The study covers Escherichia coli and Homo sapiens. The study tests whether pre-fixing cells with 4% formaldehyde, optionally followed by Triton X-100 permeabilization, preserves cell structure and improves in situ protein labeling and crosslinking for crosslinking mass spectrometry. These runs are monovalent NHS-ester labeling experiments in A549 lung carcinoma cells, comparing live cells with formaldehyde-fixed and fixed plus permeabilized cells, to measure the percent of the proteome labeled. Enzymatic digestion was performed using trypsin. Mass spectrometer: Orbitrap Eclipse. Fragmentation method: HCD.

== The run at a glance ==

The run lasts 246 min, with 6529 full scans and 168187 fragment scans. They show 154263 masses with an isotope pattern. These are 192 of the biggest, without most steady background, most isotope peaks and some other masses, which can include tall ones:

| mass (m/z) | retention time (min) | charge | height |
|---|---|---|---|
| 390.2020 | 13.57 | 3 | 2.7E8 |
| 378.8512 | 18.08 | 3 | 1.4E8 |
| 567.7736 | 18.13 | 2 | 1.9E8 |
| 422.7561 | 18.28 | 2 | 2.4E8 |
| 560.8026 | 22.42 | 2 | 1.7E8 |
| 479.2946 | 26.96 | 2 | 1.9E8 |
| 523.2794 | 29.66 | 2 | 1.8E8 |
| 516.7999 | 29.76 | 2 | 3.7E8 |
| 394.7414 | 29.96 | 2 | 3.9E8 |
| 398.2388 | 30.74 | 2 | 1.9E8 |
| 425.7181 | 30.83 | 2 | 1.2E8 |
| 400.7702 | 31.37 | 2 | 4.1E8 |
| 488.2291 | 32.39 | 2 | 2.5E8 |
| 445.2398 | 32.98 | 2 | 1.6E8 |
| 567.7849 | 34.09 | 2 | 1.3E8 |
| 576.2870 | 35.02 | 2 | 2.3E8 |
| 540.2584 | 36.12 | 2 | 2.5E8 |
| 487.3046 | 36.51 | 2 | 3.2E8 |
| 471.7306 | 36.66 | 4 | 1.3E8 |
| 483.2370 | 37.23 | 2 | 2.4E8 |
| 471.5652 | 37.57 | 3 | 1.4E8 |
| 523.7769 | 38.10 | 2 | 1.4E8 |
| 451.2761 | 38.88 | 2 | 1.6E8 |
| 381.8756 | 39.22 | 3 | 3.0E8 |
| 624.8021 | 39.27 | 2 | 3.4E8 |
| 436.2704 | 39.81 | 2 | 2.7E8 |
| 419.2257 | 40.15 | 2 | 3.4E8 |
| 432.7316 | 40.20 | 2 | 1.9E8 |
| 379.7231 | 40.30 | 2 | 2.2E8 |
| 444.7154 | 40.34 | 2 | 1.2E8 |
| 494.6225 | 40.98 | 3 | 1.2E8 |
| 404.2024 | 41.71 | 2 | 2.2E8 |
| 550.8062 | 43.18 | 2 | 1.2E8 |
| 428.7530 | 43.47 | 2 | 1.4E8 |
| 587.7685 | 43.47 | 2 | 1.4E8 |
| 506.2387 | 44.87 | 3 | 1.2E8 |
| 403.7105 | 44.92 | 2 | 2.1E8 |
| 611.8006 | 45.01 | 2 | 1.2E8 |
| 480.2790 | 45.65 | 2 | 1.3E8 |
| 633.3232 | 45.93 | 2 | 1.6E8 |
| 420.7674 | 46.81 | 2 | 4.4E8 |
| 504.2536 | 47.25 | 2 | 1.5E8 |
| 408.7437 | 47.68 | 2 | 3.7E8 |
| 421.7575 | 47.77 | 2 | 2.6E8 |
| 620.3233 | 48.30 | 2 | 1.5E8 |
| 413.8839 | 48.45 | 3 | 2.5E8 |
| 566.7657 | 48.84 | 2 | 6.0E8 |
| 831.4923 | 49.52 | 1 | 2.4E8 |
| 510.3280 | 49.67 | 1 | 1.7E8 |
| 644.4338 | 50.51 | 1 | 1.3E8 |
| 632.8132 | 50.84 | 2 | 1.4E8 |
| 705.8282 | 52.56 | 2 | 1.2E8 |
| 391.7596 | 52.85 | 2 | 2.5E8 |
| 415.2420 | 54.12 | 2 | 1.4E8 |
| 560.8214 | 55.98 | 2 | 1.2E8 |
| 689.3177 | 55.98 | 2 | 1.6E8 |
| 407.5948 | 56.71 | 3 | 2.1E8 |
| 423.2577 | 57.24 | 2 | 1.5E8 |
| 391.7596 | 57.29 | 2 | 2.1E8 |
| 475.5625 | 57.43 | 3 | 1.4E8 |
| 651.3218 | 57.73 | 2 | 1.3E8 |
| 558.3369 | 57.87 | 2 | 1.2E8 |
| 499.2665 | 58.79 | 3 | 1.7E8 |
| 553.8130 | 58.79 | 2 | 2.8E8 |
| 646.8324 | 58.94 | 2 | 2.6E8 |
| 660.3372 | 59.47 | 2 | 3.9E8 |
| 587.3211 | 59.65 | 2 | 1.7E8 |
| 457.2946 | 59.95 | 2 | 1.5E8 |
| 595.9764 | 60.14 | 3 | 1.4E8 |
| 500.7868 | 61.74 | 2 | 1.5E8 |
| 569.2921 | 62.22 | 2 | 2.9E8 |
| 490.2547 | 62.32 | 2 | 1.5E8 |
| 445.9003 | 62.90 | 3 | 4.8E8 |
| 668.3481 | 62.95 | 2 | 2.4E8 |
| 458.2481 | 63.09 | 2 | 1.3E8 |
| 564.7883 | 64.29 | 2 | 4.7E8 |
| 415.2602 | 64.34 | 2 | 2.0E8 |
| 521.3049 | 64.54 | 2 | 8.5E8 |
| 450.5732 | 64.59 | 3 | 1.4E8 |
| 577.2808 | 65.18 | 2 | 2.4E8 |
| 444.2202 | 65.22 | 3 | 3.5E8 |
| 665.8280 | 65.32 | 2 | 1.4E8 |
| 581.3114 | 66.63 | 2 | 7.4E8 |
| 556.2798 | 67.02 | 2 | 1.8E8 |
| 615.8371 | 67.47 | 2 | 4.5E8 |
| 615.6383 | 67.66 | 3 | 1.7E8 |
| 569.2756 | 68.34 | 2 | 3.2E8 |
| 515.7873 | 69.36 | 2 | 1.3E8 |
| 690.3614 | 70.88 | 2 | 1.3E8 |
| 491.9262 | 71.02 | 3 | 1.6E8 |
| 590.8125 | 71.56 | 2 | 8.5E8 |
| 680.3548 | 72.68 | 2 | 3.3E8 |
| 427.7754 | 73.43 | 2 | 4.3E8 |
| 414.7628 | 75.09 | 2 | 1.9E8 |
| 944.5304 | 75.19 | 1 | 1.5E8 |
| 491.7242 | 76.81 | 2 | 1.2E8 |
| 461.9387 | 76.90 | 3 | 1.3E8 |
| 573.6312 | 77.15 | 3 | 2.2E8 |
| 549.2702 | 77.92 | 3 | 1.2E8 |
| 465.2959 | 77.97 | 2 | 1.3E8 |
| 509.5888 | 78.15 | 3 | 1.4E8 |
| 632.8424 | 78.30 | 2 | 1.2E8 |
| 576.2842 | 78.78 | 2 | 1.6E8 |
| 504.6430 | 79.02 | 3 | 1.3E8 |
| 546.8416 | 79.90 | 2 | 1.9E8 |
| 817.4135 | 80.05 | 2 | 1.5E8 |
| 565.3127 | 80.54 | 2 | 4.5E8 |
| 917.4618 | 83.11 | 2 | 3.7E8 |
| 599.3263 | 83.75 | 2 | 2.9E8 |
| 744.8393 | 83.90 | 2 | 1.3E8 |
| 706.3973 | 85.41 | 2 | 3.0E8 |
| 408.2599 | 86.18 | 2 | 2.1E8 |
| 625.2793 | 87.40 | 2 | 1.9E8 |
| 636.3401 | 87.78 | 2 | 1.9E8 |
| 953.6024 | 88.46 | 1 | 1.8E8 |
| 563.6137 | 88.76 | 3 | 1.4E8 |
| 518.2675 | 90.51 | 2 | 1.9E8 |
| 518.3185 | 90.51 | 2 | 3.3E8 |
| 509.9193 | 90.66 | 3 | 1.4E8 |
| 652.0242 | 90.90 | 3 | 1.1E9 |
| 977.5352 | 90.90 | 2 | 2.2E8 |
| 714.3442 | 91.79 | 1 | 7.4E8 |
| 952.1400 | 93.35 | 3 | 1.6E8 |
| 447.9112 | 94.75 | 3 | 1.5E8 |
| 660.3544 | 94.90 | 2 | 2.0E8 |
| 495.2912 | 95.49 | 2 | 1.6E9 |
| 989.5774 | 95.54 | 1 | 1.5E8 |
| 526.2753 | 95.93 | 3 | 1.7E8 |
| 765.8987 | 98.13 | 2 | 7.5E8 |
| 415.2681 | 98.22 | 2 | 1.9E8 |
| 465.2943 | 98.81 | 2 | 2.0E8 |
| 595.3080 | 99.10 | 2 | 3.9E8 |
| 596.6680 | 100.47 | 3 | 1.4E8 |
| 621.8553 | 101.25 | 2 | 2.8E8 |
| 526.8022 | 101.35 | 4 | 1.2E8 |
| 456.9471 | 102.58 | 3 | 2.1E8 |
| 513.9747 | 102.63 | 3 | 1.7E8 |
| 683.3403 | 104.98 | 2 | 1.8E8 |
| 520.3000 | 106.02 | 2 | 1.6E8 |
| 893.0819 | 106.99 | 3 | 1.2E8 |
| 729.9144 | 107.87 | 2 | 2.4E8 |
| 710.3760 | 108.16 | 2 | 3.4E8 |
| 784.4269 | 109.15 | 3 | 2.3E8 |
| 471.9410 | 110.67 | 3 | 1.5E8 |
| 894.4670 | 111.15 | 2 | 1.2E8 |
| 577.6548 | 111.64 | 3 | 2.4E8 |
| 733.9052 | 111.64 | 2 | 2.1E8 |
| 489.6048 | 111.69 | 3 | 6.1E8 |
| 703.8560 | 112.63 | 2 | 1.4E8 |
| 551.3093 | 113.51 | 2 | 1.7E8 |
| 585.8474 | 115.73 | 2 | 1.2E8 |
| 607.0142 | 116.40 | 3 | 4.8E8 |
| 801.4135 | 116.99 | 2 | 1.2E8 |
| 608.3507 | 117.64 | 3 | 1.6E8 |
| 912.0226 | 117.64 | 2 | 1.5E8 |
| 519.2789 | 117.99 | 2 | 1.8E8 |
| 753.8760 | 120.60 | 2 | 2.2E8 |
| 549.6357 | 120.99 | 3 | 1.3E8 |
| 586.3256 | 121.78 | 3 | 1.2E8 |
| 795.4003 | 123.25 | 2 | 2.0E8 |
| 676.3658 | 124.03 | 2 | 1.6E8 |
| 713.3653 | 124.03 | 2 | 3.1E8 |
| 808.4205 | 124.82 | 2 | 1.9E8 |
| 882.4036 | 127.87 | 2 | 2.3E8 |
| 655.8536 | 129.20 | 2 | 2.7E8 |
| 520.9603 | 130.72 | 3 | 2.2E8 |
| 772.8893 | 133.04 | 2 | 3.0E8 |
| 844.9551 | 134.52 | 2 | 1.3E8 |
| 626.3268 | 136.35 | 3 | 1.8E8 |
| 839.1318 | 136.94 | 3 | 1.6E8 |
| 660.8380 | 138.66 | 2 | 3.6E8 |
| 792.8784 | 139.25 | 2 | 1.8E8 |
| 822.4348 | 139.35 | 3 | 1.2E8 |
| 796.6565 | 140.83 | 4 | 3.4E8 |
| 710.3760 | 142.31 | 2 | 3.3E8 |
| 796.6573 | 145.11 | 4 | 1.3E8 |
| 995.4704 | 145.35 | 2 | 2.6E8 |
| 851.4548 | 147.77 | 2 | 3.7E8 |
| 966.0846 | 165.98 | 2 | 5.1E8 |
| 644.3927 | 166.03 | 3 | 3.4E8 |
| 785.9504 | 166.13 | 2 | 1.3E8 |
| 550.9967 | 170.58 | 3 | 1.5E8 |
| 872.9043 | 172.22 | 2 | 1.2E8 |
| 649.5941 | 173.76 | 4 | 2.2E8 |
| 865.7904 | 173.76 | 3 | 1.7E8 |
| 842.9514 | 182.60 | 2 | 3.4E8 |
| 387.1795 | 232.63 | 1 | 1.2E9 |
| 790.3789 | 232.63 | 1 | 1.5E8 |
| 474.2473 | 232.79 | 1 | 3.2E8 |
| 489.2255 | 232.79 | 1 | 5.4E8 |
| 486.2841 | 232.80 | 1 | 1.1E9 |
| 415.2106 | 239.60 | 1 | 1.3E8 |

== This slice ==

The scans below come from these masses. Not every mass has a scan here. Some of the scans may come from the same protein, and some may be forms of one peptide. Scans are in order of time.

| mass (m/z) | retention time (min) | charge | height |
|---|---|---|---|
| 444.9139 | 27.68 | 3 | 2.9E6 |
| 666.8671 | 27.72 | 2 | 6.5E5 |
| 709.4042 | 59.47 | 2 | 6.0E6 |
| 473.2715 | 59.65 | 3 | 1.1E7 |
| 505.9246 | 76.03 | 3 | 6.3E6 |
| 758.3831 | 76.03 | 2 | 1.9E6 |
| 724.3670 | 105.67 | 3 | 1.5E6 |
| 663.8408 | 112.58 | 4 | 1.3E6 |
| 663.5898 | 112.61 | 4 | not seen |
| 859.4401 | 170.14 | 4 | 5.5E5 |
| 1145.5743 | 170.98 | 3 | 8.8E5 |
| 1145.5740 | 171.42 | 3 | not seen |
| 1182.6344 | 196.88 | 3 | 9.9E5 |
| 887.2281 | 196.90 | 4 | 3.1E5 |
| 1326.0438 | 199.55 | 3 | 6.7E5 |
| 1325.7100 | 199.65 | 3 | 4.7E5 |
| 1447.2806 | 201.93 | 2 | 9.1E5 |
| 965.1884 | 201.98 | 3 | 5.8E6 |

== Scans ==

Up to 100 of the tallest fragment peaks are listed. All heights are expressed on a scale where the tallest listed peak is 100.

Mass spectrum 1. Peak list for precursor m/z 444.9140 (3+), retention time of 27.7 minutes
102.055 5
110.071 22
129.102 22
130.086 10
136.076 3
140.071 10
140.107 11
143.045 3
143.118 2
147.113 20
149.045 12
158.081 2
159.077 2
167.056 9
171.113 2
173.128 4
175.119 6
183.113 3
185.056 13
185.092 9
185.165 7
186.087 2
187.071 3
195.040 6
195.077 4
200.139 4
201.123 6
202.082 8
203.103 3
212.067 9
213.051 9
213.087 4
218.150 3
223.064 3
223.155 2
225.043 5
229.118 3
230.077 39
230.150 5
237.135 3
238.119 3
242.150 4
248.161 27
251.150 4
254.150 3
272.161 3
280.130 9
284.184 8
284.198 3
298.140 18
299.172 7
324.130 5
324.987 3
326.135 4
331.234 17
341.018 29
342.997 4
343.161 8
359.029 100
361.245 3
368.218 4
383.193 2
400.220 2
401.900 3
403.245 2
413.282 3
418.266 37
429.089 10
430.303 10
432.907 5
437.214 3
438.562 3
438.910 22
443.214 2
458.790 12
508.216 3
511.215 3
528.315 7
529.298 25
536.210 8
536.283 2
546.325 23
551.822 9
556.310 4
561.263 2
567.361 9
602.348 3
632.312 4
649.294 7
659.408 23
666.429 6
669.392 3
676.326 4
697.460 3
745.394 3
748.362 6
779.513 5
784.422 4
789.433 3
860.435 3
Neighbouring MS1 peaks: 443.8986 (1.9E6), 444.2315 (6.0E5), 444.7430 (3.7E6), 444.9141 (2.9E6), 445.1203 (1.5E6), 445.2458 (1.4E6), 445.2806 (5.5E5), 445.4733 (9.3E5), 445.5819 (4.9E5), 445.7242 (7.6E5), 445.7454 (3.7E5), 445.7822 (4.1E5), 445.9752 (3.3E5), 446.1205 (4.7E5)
Peak labels: 147.113: y1, 331.234: y2, 430.303: y3, 567.361: y4, 284.184: y4²⁺, 666.429: y5, 779.513: y6, 458.790: y7²⁺, 551.822: y9²⁺, 368.218: y9³⁺, 602.348: y10²⁺, 401.900: y10³⁺, 129.102: y1-H2O, 130.086: y1-NH3, 213.087: b2-H2O, 536.210: b5-H2O, 649.294: b6-H2O, 748.362: b7-H2O, 443.214: b8-H2O²⁺, 102.055: a1, 203.103: a2, 438.910: precursor-H2O³⁺, 324.130: internal GEH, 437.214: internal GEHL, 110.071: immonium H
Possible identities: {"ETGEHLVHVK[+56.0262]K": "high, 90%"}
From: Filamin-A (FLNA, P21333)

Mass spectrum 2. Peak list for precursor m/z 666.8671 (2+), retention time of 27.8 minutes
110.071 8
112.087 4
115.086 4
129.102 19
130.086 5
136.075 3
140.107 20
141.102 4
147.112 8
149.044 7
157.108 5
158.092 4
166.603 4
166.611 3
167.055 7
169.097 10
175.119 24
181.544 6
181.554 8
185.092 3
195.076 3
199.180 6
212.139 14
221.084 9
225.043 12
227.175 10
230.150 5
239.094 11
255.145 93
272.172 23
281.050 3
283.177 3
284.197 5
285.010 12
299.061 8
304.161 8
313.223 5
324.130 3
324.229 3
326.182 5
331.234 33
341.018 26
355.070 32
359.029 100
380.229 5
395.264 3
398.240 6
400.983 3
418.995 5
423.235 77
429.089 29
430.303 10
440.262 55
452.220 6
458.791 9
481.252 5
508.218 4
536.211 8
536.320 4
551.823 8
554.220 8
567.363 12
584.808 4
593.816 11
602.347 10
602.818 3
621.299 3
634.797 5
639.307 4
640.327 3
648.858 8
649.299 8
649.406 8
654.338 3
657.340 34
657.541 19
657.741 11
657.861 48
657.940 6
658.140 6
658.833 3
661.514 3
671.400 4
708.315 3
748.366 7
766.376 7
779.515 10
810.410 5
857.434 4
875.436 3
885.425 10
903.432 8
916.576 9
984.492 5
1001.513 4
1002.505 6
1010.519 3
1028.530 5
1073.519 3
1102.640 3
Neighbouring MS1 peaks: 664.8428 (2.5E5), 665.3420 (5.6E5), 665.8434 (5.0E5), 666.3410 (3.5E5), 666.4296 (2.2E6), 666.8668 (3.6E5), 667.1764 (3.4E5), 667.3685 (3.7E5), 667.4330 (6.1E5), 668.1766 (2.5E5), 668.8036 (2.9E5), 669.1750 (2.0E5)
Same neutral mass as scan 1, in a different charge state and at about the same time. The peaks in common include that scan's y1, y2, y3, y4, y6, y7²⁺, y9²⁺ and y10²⁺.
Peak labels: 147.112: y1, 331.234: y2, 430.303: y3, 567.363: y4, 779.515: y6, 916.576: y7, 458.791: y7²⁺, 1102.640: y9, 551.823: y9²⁺, 602.347: y10²⁺, 554.220: b5, 766.376: b7, 903.432: b8, 452.220: b8²⁺, 1002.505: b9, 593.816: b10²⁺, 129.102: y1-H2O, 130.086: y1-NH3, 313.223: y2-H2O, 649.406: y5-NH3, 536.211: b5-H2O, 649.299: b6-H2O, 748.366: b7-H2O, 885.425: b8-H2O, 984.492: b9-H2O, 584.808: b10-H2O²⁺, 875.436: a8, 657.861: precursor-H2O²⁺, 324.130: internal GEH, 110.071: immonium H
Possible identities: {"ETGEHLVHVK[+56.0262]K": "high, 90%"}
From: Filamin-A (FLNA, P21333)

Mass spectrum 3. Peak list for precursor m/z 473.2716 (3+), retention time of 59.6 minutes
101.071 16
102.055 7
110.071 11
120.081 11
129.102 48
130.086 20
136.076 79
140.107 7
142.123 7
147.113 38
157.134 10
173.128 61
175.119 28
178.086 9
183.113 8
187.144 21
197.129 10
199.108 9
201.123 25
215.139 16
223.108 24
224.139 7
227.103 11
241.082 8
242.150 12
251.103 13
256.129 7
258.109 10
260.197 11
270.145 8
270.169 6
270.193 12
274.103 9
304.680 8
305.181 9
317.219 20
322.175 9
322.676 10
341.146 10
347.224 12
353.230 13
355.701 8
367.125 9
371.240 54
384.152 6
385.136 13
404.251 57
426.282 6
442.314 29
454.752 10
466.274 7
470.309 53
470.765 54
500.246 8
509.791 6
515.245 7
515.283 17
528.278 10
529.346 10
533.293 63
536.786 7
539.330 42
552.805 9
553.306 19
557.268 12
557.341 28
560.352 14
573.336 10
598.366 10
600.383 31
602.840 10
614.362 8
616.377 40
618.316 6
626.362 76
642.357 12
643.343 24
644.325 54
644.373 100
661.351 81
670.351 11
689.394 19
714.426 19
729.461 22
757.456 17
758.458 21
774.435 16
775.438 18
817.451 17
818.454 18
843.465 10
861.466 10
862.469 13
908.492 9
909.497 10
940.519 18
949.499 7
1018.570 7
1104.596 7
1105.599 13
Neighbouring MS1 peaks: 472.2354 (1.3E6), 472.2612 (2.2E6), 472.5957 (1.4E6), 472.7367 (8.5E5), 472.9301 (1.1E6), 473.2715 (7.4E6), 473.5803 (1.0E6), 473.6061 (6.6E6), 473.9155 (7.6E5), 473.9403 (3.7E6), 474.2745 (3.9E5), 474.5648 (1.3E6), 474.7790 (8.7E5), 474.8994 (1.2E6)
Peak labels: 147.113: y1, 260.197: y2, 317.219: y3, 404.251: y4, 533.293: y5, 661.351: y6, 774.435: y7, 861.466: y8, 270.193: b2, 371.240: b3, 470.309: b4, 557.341: b5, 644.373: b6, 757.456: b7, 129.102: y1-H2O, 130.086: y1-NH3, 515.283: y5-H2O, 643.343: y6-H2O, 644.325: y6-NH3, 322.175: y6-H2O²⁺, 843.465: y8-H2O, 353.230: b3-H2O, 539.330: b5-H2O, 270.169: b5-H2O²⁺, 626.362: b6-H2O, 442.314: a4, 529.346: a5, 616.377: a6, 729.461: a7, 173.128: internal TV-CO, 183.113: internal TV-H2O, 187.144: internal LT-CO, 197.129: internal LT-H2O, 201.123: internal TV, 215.139: internal LT, 242.150: internal LQ, 258.109: internal QE, 274.103: internal ESG, 101.071: immonium Q, 102.055: immonium E
Possible identities: {"RLTVSSLQESGLK": "very high, 99%"}
From: Filamin-A (FLNA, P21333)

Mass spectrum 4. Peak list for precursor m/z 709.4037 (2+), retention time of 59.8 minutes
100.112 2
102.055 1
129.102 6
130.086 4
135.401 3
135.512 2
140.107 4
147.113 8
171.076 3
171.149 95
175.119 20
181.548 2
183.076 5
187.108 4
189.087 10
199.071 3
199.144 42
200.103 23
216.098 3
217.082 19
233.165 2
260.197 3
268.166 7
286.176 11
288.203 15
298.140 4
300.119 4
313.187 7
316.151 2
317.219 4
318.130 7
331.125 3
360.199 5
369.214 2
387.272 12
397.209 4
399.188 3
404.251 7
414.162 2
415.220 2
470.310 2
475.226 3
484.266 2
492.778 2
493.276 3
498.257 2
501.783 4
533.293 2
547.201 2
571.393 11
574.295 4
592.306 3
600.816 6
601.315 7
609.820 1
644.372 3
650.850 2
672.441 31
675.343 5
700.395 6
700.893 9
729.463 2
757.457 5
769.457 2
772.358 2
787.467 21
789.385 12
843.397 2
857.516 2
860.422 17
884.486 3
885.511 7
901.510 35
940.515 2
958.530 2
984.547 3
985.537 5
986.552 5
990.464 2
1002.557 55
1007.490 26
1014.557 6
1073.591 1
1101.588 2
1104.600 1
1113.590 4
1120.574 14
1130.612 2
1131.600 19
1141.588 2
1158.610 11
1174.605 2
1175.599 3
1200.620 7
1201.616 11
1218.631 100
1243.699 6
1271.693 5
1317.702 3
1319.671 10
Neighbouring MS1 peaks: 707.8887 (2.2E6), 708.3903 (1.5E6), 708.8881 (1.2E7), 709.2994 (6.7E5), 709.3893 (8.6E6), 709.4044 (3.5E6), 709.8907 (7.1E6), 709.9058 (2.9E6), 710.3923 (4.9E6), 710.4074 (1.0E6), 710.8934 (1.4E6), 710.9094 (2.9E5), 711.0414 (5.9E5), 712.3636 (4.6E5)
Same neutral mass as scan 3, in a different charge state and at about the same time. The peaks in common include scan 3's b4, b6, b7, y1, y2, y3, y4 and y5.
Peak labels: 147.113: y1, 260.197: y2, 317.219: y3, 404.251: y4, 533.293: y5, 470.310: b4, 644.372: b6, 757.457: b7, 885.511: b8, 1014.557: b9, 1101.588: b10, 1158.610: b11, 1271.693: b12, 129.102: y1-H2O, 130.086: y1-NH3, 1130.612: y11-H2O, 1243.699: y12-H2O, 1141.588: b11-NH3, 729.463: a7, 857.516: a8, 1073.591: a10, 700.395: precursor-H2O²⁺, 700.893: precursor-NH3²⁺, 102.055: immonium E
Possible identities: {"RLTVSSLQESGLK": "high, 90%"}
From: Filamin-A (FLNA, P21333)

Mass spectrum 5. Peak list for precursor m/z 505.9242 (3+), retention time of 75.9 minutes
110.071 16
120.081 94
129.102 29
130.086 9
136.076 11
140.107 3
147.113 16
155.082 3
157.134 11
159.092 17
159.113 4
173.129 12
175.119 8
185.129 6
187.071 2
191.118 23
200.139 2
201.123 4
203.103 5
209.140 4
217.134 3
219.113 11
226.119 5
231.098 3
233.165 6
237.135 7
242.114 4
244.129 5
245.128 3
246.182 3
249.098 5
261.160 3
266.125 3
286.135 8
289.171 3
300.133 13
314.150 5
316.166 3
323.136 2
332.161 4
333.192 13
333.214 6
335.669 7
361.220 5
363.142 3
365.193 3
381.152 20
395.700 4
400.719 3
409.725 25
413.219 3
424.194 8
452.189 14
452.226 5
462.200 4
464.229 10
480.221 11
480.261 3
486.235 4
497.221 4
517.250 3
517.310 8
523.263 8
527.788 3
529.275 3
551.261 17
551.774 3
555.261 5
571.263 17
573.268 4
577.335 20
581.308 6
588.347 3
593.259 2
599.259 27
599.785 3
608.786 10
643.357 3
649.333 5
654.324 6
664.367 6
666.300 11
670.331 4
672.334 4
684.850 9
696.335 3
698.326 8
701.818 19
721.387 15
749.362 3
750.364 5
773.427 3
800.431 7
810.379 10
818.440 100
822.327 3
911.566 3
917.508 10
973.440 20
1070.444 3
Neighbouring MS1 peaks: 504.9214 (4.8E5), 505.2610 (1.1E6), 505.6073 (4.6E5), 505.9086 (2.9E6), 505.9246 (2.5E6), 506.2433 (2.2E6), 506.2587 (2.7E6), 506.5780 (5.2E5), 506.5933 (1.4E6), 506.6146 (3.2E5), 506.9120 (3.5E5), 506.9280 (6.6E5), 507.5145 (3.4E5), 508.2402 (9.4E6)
Peak labels: 147.113: y1, 246.182: y2, 333.214: y3, 577.335: y5, 289.171: y5²⁺, 664.367: y6, 721.387: y7, 818.440: y8, 409.725: y8²⁺, 917.508: y9, 527.788: y10²⁺, 649.333: y12²⁺, 684.850: y13²⁺, 219.113: b2, 462.200: b4, 599.259: b5, 300.133: b5²⁺, 698.326: b6, 129.102: y1-H2O, 130.086: y1-NH3, 800.431: y8-H2O, 400.719: y8-H2O²⁺, 191.118: a2, 571.263: a5, 670.331: a6, 155.082: internal PG, 187.071: internal AD, 209.140: internal HV-CO, 217.134: internal PF-CO, 237.135: internal HV, 242.114: internal PGS, 245.128: internal PF, 266.125: internal QH, 314.150: internal SPF-H2O, 332.161: internal SPF, 365.193: internal QHV, 381.152: internal DQH, 452.189: internal ADQH, 480.221: internal DQHV, 486.235: internal PGSPF, 573.268: internal PGSPFS, 110.071: immonium H, 120.081: immonium F
Possible identities: {"FADQHVPGSPFSVK": "very high, 99%"}
From: Filamin-A (FLNA, P21333)
Likely also present: IADDKYNDTFWK, charge 3, m/z 505.91; its peaks: 185.129: b2, 333.192: y2, 480.261: y3, 581.308: y4, 696.335: y5, 810.379: y6, 973.440: y7

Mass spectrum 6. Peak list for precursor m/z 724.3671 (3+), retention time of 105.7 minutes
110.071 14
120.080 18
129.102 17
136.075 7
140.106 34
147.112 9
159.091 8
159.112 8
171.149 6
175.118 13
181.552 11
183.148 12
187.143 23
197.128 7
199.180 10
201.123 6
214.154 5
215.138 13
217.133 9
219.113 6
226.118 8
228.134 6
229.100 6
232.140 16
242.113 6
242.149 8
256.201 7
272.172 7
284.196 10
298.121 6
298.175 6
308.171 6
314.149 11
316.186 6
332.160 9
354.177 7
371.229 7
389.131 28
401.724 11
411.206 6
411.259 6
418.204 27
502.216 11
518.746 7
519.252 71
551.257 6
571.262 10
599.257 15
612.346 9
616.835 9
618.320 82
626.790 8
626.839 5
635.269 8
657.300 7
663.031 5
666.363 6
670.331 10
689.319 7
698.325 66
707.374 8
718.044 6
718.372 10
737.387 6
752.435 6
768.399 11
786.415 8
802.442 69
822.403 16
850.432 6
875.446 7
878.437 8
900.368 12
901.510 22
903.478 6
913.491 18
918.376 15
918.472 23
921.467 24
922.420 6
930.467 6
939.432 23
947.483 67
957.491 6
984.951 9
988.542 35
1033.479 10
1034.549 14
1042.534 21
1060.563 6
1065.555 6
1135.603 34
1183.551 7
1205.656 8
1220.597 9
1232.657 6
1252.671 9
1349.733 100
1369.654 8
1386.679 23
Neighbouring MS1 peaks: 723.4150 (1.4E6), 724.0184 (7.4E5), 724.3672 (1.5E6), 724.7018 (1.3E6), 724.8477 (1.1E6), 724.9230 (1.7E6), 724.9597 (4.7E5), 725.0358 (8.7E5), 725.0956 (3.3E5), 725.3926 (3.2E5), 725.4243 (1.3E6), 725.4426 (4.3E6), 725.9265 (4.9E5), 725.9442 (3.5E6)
Relative to scan 5, this peptide measures about 655.33 Da heavier. The peaks in common include scan 5's b2, b5 and b6. Shifted by that mass, divided by the ion's charge: scan 5's y1 to 802.442 (y7 here), y2 to 901.510 (y8 here), y3 to 988.542 (y9 here), y5 to 1232.657 (y11 here), y5²⁺ to 616.835 (y11²⁺ here).
Peak labels: 175.118: y1, 232.140: y2, 418.204: y4, 519.252: y5, 618.320: y6, 802.442: y7, 401.724: y7²⁺, 901.510: y8, 988.542: y9, 1135.603: y10, 1232.657: y11, 616.835: y11²⁺, 737.387: y14²⁺, 219.113: b2, 599.257: b5, 698.325: b6, 939.432: b9, 518.746: b10²⁺, 1183.551: b11, 1369.654: b13, 626.790: b12-H2O²⁺, 571.262: a5, 670.331: a6, 197.128: internal VP, 201.123: internal VT, 242.113: internal PGS, 256.201: internal VK[+56.0262]-CO, 284.196: internal VK[+56.0262], 314.149: internal SPF-H2O, 332.160: internal SPF, 371.229: internal SVK[+56.0262], 110.071: immonium H, 120.080: immonium F
Possible identities: {"FADQHVPGSPFSVK[+56.0262]VTGEGR": "high, 90%"}
From: Filamin-A (FLNA, P21333)

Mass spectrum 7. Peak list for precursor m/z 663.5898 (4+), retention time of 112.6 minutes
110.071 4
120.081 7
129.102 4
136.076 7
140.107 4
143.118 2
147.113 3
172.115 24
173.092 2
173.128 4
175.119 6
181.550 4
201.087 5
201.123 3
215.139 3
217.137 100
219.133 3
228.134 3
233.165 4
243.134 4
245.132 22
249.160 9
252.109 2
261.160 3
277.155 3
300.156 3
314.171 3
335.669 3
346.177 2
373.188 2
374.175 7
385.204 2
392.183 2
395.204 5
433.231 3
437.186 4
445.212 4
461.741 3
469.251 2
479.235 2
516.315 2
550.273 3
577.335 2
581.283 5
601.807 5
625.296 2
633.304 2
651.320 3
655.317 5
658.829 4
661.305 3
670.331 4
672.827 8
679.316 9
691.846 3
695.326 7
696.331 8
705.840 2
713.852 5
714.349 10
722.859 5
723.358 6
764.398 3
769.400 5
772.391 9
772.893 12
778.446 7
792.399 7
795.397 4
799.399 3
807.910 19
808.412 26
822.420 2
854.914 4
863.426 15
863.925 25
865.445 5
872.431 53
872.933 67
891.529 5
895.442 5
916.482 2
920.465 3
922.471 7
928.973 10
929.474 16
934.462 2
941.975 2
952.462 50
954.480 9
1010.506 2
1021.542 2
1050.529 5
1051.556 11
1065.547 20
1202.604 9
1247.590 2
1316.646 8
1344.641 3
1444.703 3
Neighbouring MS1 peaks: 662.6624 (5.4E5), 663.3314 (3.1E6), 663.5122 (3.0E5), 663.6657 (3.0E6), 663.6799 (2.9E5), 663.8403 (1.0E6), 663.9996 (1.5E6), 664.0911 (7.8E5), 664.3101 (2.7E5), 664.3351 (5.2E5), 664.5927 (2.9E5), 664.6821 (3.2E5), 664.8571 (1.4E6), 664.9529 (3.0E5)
Peak labels: -
Possible identities: no peptide assigned

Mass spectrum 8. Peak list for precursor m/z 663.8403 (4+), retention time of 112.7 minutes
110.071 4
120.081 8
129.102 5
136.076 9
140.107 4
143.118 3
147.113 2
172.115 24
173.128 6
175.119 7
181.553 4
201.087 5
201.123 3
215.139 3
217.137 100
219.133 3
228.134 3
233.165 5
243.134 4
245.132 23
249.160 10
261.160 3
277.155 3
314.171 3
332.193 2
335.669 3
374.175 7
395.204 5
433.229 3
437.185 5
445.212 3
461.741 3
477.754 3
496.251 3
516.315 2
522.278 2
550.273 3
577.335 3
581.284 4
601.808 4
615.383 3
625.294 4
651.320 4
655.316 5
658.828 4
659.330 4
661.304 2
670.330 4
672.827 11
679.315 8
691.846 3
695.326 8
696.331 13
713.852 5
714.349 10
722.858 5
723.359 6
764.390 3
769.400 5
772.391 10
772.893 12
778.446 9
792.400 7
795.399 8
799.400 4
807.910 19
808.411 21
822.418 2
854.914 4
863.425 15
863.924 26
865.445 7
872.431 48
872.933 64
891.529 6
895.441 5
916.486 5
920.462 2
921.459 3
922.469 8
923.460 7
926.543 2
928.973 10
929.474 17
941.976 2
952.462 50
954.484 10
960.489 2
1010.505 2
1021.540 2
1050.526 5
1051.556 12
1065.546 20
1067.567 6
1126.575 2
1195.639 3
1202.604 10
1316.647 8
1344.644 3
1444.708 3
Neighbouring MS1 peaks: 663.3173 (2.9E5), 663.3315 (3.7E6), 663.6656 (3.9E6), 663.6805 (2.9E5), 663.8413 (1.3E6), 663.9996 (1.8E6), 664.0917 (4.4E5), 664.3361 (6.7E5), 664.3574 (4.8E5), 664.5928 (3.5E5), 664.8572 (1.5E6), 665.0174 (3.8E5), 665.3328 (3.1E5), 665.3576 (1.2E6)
Peak labels: 147.113: y1, 655.316: y7, 865.445: y9, 433.229: y9²⁺, 922.469: y10, 461.741: y10²⁺, 1021.540: y11, 772.893: y15²⁺, 941.976: y19²⁺, 670.330: b5, 335.669: b5²⁺, 769.400: b6, 1010.505: b9, 691.846: b12²⁺, 129.102: y1-H2O, 395.204: y4-NH3, 659.330: precursor-NH3⁴⁺, 110.071: immonium H, 120.081: immonium F, 136.076: immonium Y
Possible identities: {"YK[+56.0262]GQHVPGSPFQFTVGPLGEGGAHK as its M+1 isotope": "low, 40%"}
From: Filamin-A (FLNA, P21333), if the peptide is right

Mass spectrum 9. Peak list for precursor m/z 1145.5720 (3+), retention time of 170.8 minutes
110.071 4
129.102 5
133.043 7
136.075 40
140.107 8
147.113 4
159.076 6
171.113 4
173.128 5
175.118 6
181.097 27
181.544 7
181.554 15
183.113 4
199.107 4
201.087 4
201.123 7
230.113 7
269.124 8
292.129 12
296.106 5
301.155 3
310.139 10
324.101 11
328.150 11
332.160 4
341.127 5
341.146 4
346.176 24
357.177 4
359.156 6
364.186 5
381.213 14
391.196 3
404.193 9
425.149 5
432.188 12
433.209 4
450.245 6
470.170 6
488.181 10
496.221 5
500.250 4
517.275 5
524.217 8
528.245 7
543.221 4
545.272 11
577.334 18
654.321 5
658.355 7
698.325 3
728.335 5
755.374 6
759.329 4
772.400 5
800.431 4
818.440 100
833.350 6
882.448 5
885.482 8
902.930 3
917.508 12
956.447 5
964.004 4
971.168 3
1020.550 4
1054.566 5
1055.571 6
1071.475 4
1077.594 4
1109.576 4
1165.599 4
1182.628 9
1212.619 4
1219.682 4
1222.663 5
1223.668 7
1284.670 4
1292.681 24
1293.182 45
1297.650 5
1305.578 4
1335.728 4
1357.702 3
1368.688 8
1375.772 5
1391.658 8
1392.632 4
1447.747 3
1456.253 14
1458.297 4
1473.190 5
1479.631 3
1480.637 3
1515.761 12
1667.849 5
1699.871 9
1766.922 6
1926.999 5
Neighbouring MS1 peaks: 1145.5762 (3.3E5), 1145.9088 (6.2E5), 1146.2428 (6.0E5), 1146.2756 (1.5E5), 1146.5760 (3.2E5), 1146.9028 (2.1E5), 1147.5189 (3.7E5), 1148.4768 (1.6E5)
Relative to scan 5, the neutral mass is about 1918.94 Da heavier. Shared peaks include that scan's y1, y5, y8 and y9.
Peak labels: 147.113: y1, 577.334: y5, 818.440: y8, 917.508: y9, 1054.566: y10, 1182.628: y11, 1297.650: y12, 1368.688: y13, 1515.761: y14, 1699.871: y15, 1926.999: y17, 964.004: y17²⁺, 1020.550: y18²⁺, 1292.681: y23²⁺, 1456.253: y26²⁺, 201.123: b2, 364.186: b3, 524.217: b4, 129.102: y1-H2O, 800.431: y8-H2O, 1165.599: y11-NH3, 1447.747: y26-NH3²⁺, 183.113: b2-H2O, 346.176: b3-H2O, 833.350: b7-H2O, 173.128: a2, 496.221: a4, 171.113: internal PT-CO, 181.097: internal PT-H2O, 199.107: internal PT, 269.124: internal PGN, 296.106: internal YC[+57.0215]-CO, 310.139: internal PTE-H2O, 324.101: internal YC[+57.0215], 328.150: internal PTE, 332.160: internal SPF, 391.196: internal NYI, 425.149: internal TYC[+57.0215], 432.188: internal PGNY, 488.181: internal C[+57.0215]PTE, 545.272: internal PGNYI, 658.355: internal PGNYII, 110.071: immonium H, 133.043: immonium C(cam), 136.075: immonium Y, 1055.571: y10+i, 1293.182: y23²⁺+i
Possible identities: {"VTYC[+57.0215]PTEPGNYIINIK[+56.0262]FADQHVPGSPFSVK": "high, 90%"}
From: Filamin-A (FLNA, P21333)

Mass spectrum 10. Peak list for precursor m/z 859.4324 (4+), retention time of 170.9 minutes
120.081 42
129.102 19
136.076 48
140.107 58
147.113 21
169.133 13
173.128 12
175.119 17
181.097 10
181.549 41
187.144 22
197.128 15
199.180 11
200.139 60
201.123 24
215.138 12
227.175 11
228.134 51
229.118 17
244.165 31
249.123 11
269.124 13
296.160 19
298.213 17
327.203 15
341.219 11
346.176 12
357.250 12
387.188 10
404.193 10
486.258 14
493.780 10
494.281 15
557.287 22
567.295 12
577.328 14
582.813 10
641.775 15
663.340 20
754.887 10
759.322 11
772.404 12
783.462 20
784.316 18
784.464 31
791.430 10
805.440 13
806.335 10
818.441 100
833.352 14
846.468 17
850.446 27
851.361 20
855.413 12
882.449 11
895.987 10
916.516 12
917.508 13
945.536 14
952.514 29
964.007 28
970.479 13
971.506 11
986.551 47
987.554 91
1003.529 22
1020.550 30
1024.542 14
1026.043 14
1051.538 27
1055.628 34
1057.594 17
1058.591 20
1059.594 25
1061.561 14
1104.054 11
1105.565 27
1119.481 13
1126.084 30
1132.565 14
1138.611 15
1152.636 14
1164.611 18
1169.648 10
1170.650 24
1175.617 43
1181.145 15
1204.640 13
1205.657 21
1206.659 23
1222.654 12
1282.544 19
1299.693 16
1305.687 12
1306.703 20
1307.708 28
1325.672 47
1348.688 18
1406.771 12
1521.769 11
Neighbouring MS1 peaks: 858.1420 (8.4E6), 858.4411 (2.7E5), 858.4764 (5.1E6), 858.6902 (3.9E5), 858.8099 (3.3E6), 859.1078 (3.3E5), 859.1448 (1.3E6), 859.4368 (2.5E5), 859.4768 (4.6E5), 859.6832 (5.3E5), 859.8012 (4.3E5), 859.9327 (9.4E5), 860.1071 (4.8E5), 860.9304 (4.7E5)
Peak labels: 147.113: y1, 577.328: y5, 818.441: y8, 917.508: y9, 850.446: y15²⁺, 567.295: y15³⁺, 964.007: y17²⁺, 1020.550: y18²⁺, 201.123: b2, 851.361: b7, 1119.481: b10, 1282.544: b11, 129.102: y1-H2O, 1164.611: y11-H2O, 582.813: y11-H2O²⁺, 346.176: b3-H2O, 833.352: b7-H2O, 173.128: a2, 269.124: internal PGN, 341.219: internal IIN, 120.081: immonium F, 136.076: immonium Y
Possible identities: {"VTYC[+57.0215]PTEPGNYIINIK[+56.0262]FADQHVPGSPFSVK": "very low, 35%"}
From: Filamin-A (FLNA, P21333), if the peptide is right

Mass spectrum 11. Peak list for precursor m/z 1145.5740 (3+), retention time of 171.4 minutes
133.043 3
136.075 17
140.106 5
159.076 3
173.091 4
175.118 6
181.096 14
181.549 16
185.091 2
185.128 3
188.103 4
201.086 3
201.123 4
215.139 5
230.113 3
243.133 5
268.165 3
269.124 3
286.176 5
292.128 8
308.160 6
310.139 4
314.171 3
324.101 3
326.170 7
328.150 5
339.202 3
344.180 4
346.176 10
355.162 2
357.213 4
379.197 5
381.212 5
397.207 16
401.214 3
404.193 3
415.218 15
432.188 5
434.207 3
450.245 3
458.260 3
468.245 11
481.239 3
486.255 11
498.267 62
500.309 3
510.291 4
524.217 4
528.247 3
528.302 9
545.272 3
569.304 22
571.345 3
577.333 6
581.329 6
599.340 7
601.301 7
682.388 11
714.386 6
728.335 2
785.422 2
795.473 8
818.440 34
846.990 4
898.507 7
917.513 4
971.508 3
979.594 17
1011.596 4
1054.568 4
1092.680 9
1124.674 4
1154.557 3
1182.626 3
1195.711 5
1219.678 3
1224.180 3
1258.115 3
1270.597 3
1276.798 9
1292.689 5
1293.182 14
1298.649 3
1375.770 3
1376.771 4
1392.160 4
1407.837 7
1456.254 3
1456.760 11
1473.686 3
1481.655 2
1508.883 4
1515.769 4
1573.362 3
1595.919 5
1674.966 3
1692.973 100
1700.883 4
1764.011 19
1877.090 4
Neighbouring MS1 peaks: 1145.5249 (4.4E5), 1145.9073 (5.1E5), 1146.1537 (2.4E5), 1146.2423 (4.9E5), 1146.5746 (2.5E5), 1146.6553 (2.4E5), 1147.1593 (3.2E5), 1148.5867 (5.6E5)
Peak labels: 577.333: y5, 818.440: y8, 917.513: y9, 1054.568: y10, 1182.626: y11, 1515.769: y14, 1292.689: y23²⁺, 1456.254: y26²⁺, 201.123: b2, 524.217: b4, 401.214: y8-NH3²⁺, 346.176: b3-H2O, 133.043: immonium C(cam), 136.075: immonium Y, 1293.182: y23²⁺+i
Possible identities: {"VTYC[+57.0215]PTEPGNYIINIK[+56.0262]FADQHVPGSPFSVK": "very low, 35%"}
From: Filamin-A (FLNA, P21333), if the peptide is right

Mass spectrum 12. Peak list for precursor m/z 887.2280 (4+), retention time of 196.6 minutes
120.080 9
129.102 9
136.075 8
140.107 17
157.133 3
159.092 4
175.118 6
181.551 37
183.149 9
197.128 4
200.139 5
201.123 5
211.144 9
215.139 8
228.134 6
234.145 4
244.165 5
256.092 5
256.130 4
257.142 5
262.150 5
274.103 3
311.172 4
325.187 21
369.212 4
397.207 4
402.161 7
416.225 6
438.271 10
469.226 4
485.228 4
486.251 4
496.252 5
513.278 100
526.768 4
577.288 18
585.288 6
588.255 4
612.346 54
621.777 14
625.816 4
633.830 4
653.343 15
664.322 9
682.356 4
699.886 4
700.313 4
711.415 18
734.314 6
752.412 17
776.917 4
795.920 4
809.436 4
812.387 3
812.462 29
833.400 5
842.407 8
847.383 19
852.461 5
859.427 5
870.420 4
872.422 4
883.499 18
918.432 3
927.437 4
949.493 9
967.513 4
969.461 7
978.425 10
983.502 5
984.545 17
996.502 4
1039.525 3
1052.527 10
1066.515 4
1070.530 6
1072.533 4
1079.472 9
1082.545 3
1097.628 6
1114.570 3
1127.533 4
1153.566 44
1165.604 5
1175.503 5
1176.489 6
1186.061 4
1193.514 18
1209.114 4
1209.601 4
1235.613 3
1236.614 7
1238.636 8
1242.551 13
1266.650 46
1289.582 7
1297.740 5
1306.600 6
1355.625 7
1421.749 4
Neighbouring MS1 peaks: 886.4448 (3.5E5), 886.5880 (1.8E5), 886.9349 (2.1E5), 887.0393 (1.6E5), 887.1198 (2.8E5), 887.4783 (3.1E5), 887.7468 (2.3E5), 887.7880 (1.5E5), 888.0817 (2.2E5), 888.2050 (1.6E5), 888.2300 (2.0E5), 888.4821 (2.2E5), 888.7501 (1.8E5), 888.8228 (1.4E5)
Peak labels: 175.118: y1, 416.225: y4, 513.278: y5, 257.142: y5²⁺, 612.346: y6, 711.415: y7, 812.462: y8, 883.499: y9, 984.545: y10, 1097.628: y11, 1297.740: y13, 469.226: b4, 653.343: b5, 752.412: b6, 809.436: b7, 1153.566: b11, 577.288: b11²⁺, 1266.650: b12, 633.830: b12²⁺, 682.356: b13²⁺, 795.920: b15²⁺, 852.461: b16²⁺, 496.252: y5-NH3, 949.493: b9-H2O, 183.149: internal IP-CO, 197.128: internal VP, 200.139: internal IN-CO, 201.123: internal IS, 211.144: internal IP, 215.139: internal LT, 228.134: internal IN, 325.187: internal PIN, 397.207: internal ADIP, 438.271: internal IPIN
Possible identities: {"MSHLK[+56.0262]VGSAADIPINISETDLSLLTATVVPPSGR": "high, 90%"}
From: Filamin-A (FLNA, P21333)

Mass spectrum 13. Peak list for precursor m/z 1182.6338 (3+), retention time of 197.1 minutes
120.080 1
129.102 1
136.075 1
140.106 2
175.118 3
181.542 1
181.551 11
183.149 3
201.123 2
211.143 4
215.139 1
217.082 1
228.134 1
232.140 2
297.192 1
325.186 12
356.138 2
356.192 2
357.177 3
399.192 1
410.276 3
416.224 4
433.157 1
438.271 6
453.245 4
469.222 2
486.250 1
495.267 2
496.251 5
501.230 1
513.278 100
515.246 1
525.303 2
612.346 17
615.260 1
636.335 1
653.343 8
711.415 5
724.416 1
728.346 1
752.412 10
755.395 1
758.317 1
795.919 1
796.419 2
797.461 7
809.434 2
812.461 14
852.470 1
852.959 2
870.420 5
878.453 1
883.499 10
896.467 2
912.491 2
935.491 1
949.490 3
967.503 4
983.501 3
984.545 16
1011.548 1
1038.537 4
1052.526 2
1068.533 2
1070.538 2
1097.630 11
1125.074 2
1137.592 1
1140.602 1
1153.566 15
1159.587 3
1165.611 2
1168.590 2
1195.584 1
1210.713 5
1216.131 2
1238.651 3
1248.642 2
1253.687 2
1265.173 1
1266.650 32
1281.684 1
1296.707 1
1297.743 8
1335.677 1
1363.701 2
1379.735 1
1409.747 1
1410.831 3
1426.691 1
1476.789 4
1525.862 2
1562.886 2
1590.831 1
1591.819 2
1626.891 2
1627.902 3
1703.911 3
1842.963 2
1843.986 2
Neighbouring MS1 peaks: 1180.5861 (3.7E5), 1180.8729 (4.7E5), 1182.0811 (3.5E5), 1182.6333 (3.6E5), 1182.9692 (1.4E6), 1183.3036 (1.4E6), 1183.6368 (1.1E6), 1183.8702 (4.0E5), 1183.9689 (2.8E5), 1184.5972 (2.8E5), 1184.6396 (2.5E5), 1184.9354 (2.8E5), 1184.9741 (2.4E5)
Same neutral mass as scan 12, in a different charge state. Recurring here: scan 12's y5, y6, y7, y8, y9, y10, y11 and y13.
Peak labels: 175.118: y1, 232.140: y2, 416.224: y4, 513.278: y5, 612.346: y6, 711.415: y7, 812.461: y8, 883.499: y9, 984.545: y10, 1097.630: y11, 1210.713: y12, 1297.743: y13, 1410.831: y14, 1525.862: y15, 1626.891: y16, 1842.963: y18, 356.138: b3, 469.222: b4, 653.343: b5, 752.412: b6, 809.434: b7, 896.467: b8, 967.503: b9, 1038.537: b10, 1153.566: b11, 1266.650: b12, 1363.701: b13, 1476.789: b14, 1590.831: b15, 795.919: b15²⁺, 1703.911: b16, 1068.533: b20²⁺, 1125.074: b21²⁺, 1168.590: b22²⁺, 1281.684: b24²⁺, 495.267: y5-H2O, 496.251: y5-NH3, 878.453: b8-H2O, 949.490: b9-H2O, 1248.642: b12-H2O, 1159.587: b22-H2O²⁺, 1216.131: b23-H2O²⁺, 724.416: a6, 1238.651: a12, 183.149: internal IP-CO, 201.123: internal IS, 211.143: internal IP, 215.139: internal LT, 217.082: internal SE, 228.134: internal IN, 325.186: internal PIN, 433.157: internal SETD, 438.271: internal IPIN, 525.303: internal PINIS, 796.419: b15²⁺+i, 1627.902: y16+i
Possible identities: {"MSHLK[+56.0262]VGSAADIPINISETDLSLLTATVVPPSGR": "high, 90%"}
From: Filamin-A (FLNA, P21333)

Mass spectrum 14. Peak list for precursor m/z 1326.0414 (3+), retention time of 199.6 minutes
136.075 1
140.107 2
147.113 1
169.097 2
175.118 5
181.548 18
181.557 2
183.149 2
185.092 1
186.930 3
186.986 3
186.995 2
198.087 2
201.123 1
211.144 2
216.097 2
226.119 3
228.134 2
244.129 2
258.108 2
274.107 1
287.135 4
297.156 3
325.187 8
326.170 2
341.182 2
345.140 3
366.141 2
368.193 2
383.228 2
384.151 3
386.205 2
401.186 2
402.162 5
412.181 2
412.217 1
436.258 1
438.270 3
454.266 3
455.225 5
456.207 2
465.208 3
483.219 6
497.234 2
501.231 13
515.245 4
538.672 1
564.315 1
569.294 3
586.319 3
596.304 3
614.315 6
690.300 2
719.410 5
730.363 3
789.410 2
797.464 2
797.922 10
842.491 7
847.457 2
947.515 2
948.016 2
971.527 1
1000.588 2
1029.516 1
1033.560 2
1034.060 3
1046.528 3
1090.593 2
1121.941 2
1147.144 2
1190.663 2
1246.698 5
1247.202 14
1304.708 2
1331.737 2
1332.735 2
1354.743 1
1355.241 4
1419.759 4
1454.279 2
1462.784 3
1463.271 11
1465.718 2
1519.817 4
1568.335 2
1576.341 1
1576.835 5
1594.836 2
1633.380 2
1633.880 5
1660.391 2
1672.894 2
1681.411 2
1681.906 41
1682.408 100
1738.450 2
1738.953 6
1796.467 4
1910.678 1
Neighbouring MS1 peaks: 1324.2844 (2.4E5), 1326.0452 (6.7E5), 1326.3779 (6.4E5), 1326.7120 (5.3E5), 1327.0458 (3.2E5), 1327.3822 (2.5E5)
Peak labels: 175.118: y1, 948.016: y16²⁺, 1034.060: y18²⁺, 1090.593: y19²⁺, 1147.144: y20²⁺, 1190.663: y21²⁺, 1247.202: y22²⁺, 1304.708: y23²⁺, 1355.241: y24²⁺, 1419.759: y25²⁺, 1463.271: y26²⁺, 1519.817: y27²⁺, 1576.835: y28²⁺, 1633.380: y29²⁺, 1681.906: y30²⁺, 1738.450: y31²⁺, 244.129: b3, 386.205: b5, 501.231: b6, 614.315: b7, 789.410: y13-H2O²⁺, 1454.279: y26-H2O²⁺, 1568.335: y28-NH3²⁺, 1672.894: y30-H2O²⁺, 226.119: b3-H2O, 297.156: b4-H2O, 368.193: b5-H2O, 483.219: b6-H2O, 596.304: b7-H2O, 1033.560: b11-H2O, 1465.718: b15-H2O, 586.319: a7, 198.087: internal GSA-H2O, 216.097: internal GSA, 258.108: internal AAD, 287.135: internal GSAA, 325.187: internal PIN, 326.170: internal DIP, 345.140: internal SAAD, 438.270: internal IPIN, 1633.880: y29²⁺+i, 1682.408: y30²⁺+i, 1738.953: y31²⁺+i
Possible identities: {"VGSAADIPINISETDLSLLTATVVPPSGREEPC[+57.0215]LLK[+57.0215]R": "low, 60%", "VGSAADIPINISETDLSLLTATVVPPSGREE[+57.0215]PC[+57.0215]LLKR": "very low, 5%", "VGSAADIPINISETDLSLLTATVVPPSGRE[+57.0215]EPC[+57.0215]LLKR": "very low, 5%"}
Localization is not certain.
From: Filamin-A (FLNA, P21333), if the peptide is right

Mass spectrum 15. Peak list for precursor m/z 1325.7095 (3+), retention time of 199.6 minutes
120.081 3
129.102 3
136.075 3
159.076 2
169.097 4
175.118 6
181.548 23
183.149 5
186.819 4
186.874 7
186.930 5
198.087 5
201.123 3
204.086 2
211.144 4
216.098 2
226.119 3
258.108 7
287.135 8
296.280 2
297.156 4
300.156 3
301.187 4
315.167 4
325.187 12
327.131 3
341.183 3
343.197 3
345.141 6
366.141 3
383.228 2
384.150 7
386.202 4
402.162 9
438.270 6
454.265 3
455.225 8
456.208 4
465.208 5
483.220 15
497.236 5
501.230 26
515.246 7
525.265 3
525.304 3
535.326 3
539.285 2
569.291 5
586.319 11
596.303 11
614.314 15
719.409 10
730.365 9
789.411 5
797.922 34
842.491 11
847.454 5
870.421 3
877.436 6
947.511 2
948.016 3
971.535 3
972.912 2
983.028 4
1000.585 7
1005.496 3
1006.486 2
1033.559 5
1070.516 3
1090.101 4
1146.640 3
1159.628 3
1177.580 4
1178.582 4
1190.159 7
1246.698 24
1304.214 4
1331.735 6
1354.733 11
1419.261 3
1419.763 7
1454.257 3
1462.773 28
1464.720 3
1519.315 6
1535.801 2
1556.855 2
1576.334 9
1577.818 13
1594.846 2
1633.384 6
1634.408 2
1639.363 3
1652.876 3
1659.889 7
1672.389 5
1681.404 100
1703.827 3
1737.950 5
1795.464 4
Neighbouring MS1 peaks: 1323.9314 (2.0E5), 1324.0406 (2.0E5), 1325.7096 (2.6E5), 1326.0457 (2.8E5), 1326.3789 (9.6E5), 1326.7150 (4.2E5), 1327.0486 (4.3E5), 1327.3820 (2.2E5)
Peak labels: 175.118: y1, 842.491: y6, 971.535: y7, 1594.846: y13, 797.922: y13²⁺, 847.454: y14²⁺, 947.511: y16²⁺, 983.028: y17²⁺, 1033.559: y18²⁺, 1090.101: y19²⁺, 1146.640: y20²⁺, 1190.159: y21²⁺, 1246.698: y22²⁺, 1304.214: y23²⁺, 1354.733: y24²⁺, 1419.261: y25²⁺, 1462.773: y26²⁺, 1519.315: y27²⁺, 1576.334: y28²⁺, 1681.404: y30²⁺, 1737.950: y31²⁺, 1795.464: y32²⁺, 315.167: b4, 386.202: b5, 501.230: b6, 614.314: b7, 1577.818: y13-NH3, 789.411: y13-NH3²⁺, 1454.257: y26-NH3²⁺, 1672.389: y30-H2O²⁺, 226.119: b3-H2O, 297.156: b4-H2O, 483.220: b6-H2O, 596.303: b7-H2O, 129.102: a2, 586.319: a7, 159.076: internal SA, 183.149: internal IP-CO, 198.087: internal GSA-H2O, 201.123: internal IS, 211.144: internal IP, 216.098: internal GSA, 258.108: internal AAD, 287.135: internal GSAA, 300.156: internal ADI, 325.187: internal PIN, 345.141: internal SAAD, 438.270: internal IPIN, 525.304: internal PINIS, 948.016: y16²⁺+i, 1419.763: y25²⁺+i
Possible identities: {"VGSAADIPINISETDLSLLTATVVPPSGREEPC[+57.0215]LLK[+56.0262]R": "moderate, 80%"}
From: Filamin-A (FLNA, P21333), if the peptide is right

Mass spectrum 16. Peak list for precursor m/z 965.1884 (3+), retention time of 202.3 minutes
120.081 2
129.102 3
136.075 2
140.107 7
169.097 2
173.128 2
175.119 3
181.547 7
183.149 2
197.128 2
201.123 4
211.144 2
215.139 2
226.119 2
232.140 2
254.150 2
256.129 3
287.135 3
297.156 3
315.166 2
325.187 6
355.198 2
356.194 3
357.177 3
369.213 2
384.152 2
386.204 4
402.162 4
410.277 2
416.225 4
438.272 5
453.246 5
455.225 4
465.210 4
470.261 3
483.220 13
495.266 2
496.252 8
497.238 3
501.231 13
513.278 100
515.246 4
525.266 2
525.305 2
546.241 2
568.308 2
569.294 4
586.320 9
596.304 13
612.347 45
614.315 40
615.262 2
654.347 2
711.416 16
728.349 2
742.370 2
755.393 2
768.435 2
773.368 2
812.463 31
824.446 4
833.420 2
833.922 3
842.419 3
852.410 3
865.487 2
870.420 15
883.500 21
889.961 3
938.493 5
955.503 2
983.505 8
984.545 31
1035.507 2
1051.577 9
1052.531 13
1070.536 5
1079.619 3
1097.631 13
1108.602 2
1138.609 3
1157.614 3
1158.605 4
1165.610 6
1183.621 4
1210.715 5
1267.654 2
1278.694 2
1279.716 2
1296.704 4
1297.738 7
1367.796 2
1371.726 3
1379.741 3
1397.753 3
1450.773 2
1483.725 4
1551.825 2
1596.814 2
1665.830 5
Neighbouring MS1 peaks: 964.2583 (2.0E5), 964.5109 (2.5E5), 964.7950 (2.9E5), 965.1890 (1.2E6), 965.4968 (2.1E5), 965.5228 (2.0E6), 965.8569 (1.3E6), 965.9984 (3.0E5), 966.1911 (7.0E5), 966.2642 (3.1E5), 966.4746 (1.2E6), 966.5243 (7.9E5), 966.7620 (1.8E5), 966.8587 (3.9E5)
Compared with scan 13, this peptide measures about 652.34 Da lighter. Shared peaks include that scan's y6, y7, y8, y9, y10, y11, y12 and y13. Moved by the same mass: scan 13's b9 to 315.166 (b4 here), b10 to 386.204 (b5 here), b11 to 501.231 (b6 here), b12 to 614.315 (b7 here), b14 to 824.446 (b9 here).
Peak labels: 175.119: y1, 232.140: y2, 416.225: y4, 513.278: y5, 612.347: y6, 711.416: y7, 812.463: y8, 883.500: y9, 984.545: y10, 1097.631: y11, 1210.715: y12, 1297.738: y13, 1397.753: y28²⁺, 315.166: b4, 386.204: b5, 501.231: b6, 614.315: b7, 824.446: b9, 938.493: b10, 1051.577: b11, 1138.609: b12, 1267.654: b13, 1483.725: b15, 1596.814: b16, 495.266: y5-H2O, 496.252: y5-NH3, 865.487: y9-H2O, 1079.619: y11-H2O, 226.119: b3-H2O, 297.156: b4-H2O, 483.220: b6-H2O, 596.304: b7-H2O, 1665.830: b17-H2O, 129.102: a2, 586.320: a7, 173.128: internal IS-CO, 183.149: internal IP-CO, 197.128: internal VP, 201.123: internal IS, 211.144: internal IP, 215.139: internal LT, 287.135: internal GSAA, 325.187: internal PIN, 438.272: internal IPIN, 525.305: internal PINIS, 654.347: internal PINISE
Possible identities: {"VGSAADIPINISETDLSLLTATVVPPSGR": "very high, 99%"}
From: Filamin-A (FLNA, P21333)

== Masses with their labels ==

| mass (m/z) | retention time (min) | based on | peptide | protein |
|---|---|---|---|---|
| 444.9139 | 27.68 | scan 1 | ETGEHLVHVK[+56.0262]K | FLNA |
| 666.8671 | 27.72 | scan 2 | ETGEHLVHVK[+56.0262]K | FLNA |
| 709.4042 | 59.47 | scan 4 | RLTVSSLQESGLK | FLNA |
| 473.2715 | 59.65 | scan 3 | RLTVSSLQESGLK | FLNA |
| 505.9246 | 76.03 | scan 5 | FADQHVPGSPFSVK | FLNA |
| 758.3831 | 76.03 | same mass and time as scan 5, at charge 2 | FADQHVPGSPFSVK | FLNA |
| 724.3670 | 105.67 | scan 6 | FADQHVPGSPFSVK[+56.0262]VTGEGR | FLNA |
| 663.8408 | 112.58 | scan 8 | YK[+56.0262]GQHVPGSPFQFTVGPLGEGGAHK as its M+1 isotope (only a guess) | FLNA, if the peptide is right |
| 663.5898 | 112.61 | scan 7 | unlabelled | - |
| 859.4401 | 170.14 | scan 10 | VTYC[+57.0215]PTEPGNYIINIK[+56.0262]FADQHVPGSPFSVK (only a guess) | FLNA, if the peptide is right |
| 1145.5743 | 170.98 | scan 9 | VTYC[+57.0215]PTEPGNYIINIK[+56.0262]FADQHVPGSPFSVK | FLNA |
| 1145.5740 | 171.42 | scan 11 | VTYC[+57.0215]PTEPGNYIINIK[+56.0262]FADQHVPGSPFSVK (only a guess) | FLNA, if the peptide is right |
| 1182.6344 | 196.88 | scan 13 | MSHLK[+56.0262]VGSAADIPINISETDLSLLTATVVPPSGR | FLNA |
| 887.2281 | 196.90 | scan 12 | MSHLK[+56.0262]VGSAADIPINISETDLSLLTATVVPPSGR | FLNA |
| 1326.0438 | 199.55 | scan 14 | VGSAADIPINISETDLSLLTATVVPPSGREEPC[+57.0215]LLK[+57.0215]R (uncertain) | FLNA, if the peptide is right |
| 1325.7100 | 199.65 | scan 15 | VGSAADIPINISETDLSLLTATVVPPSGREEPC[+57.0215]LLK[+56.0262]R (uncertain) | FLNA, if the peptide is right |
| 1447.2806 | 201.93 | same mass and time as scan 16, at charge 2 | VGSAADIPINISETDLSLLTATVVPPSGR | FLNA |
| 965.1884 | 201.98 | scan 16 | VGSAADIPINISETDLSLLTATVVPPSGR | FLNA |

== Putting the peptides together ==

- Scans 1, 2, 3, 4, 5, 6, 9, 12, 13 and 16: 7 peptides of Filamin-A (FLNA, P21333). These scans cover residues 1960-1993, 2015-2025, 2104-2139 and 2334-2346 of its 2647 residues. Scans 8, 10, 11, 14 and 15 may belong here too.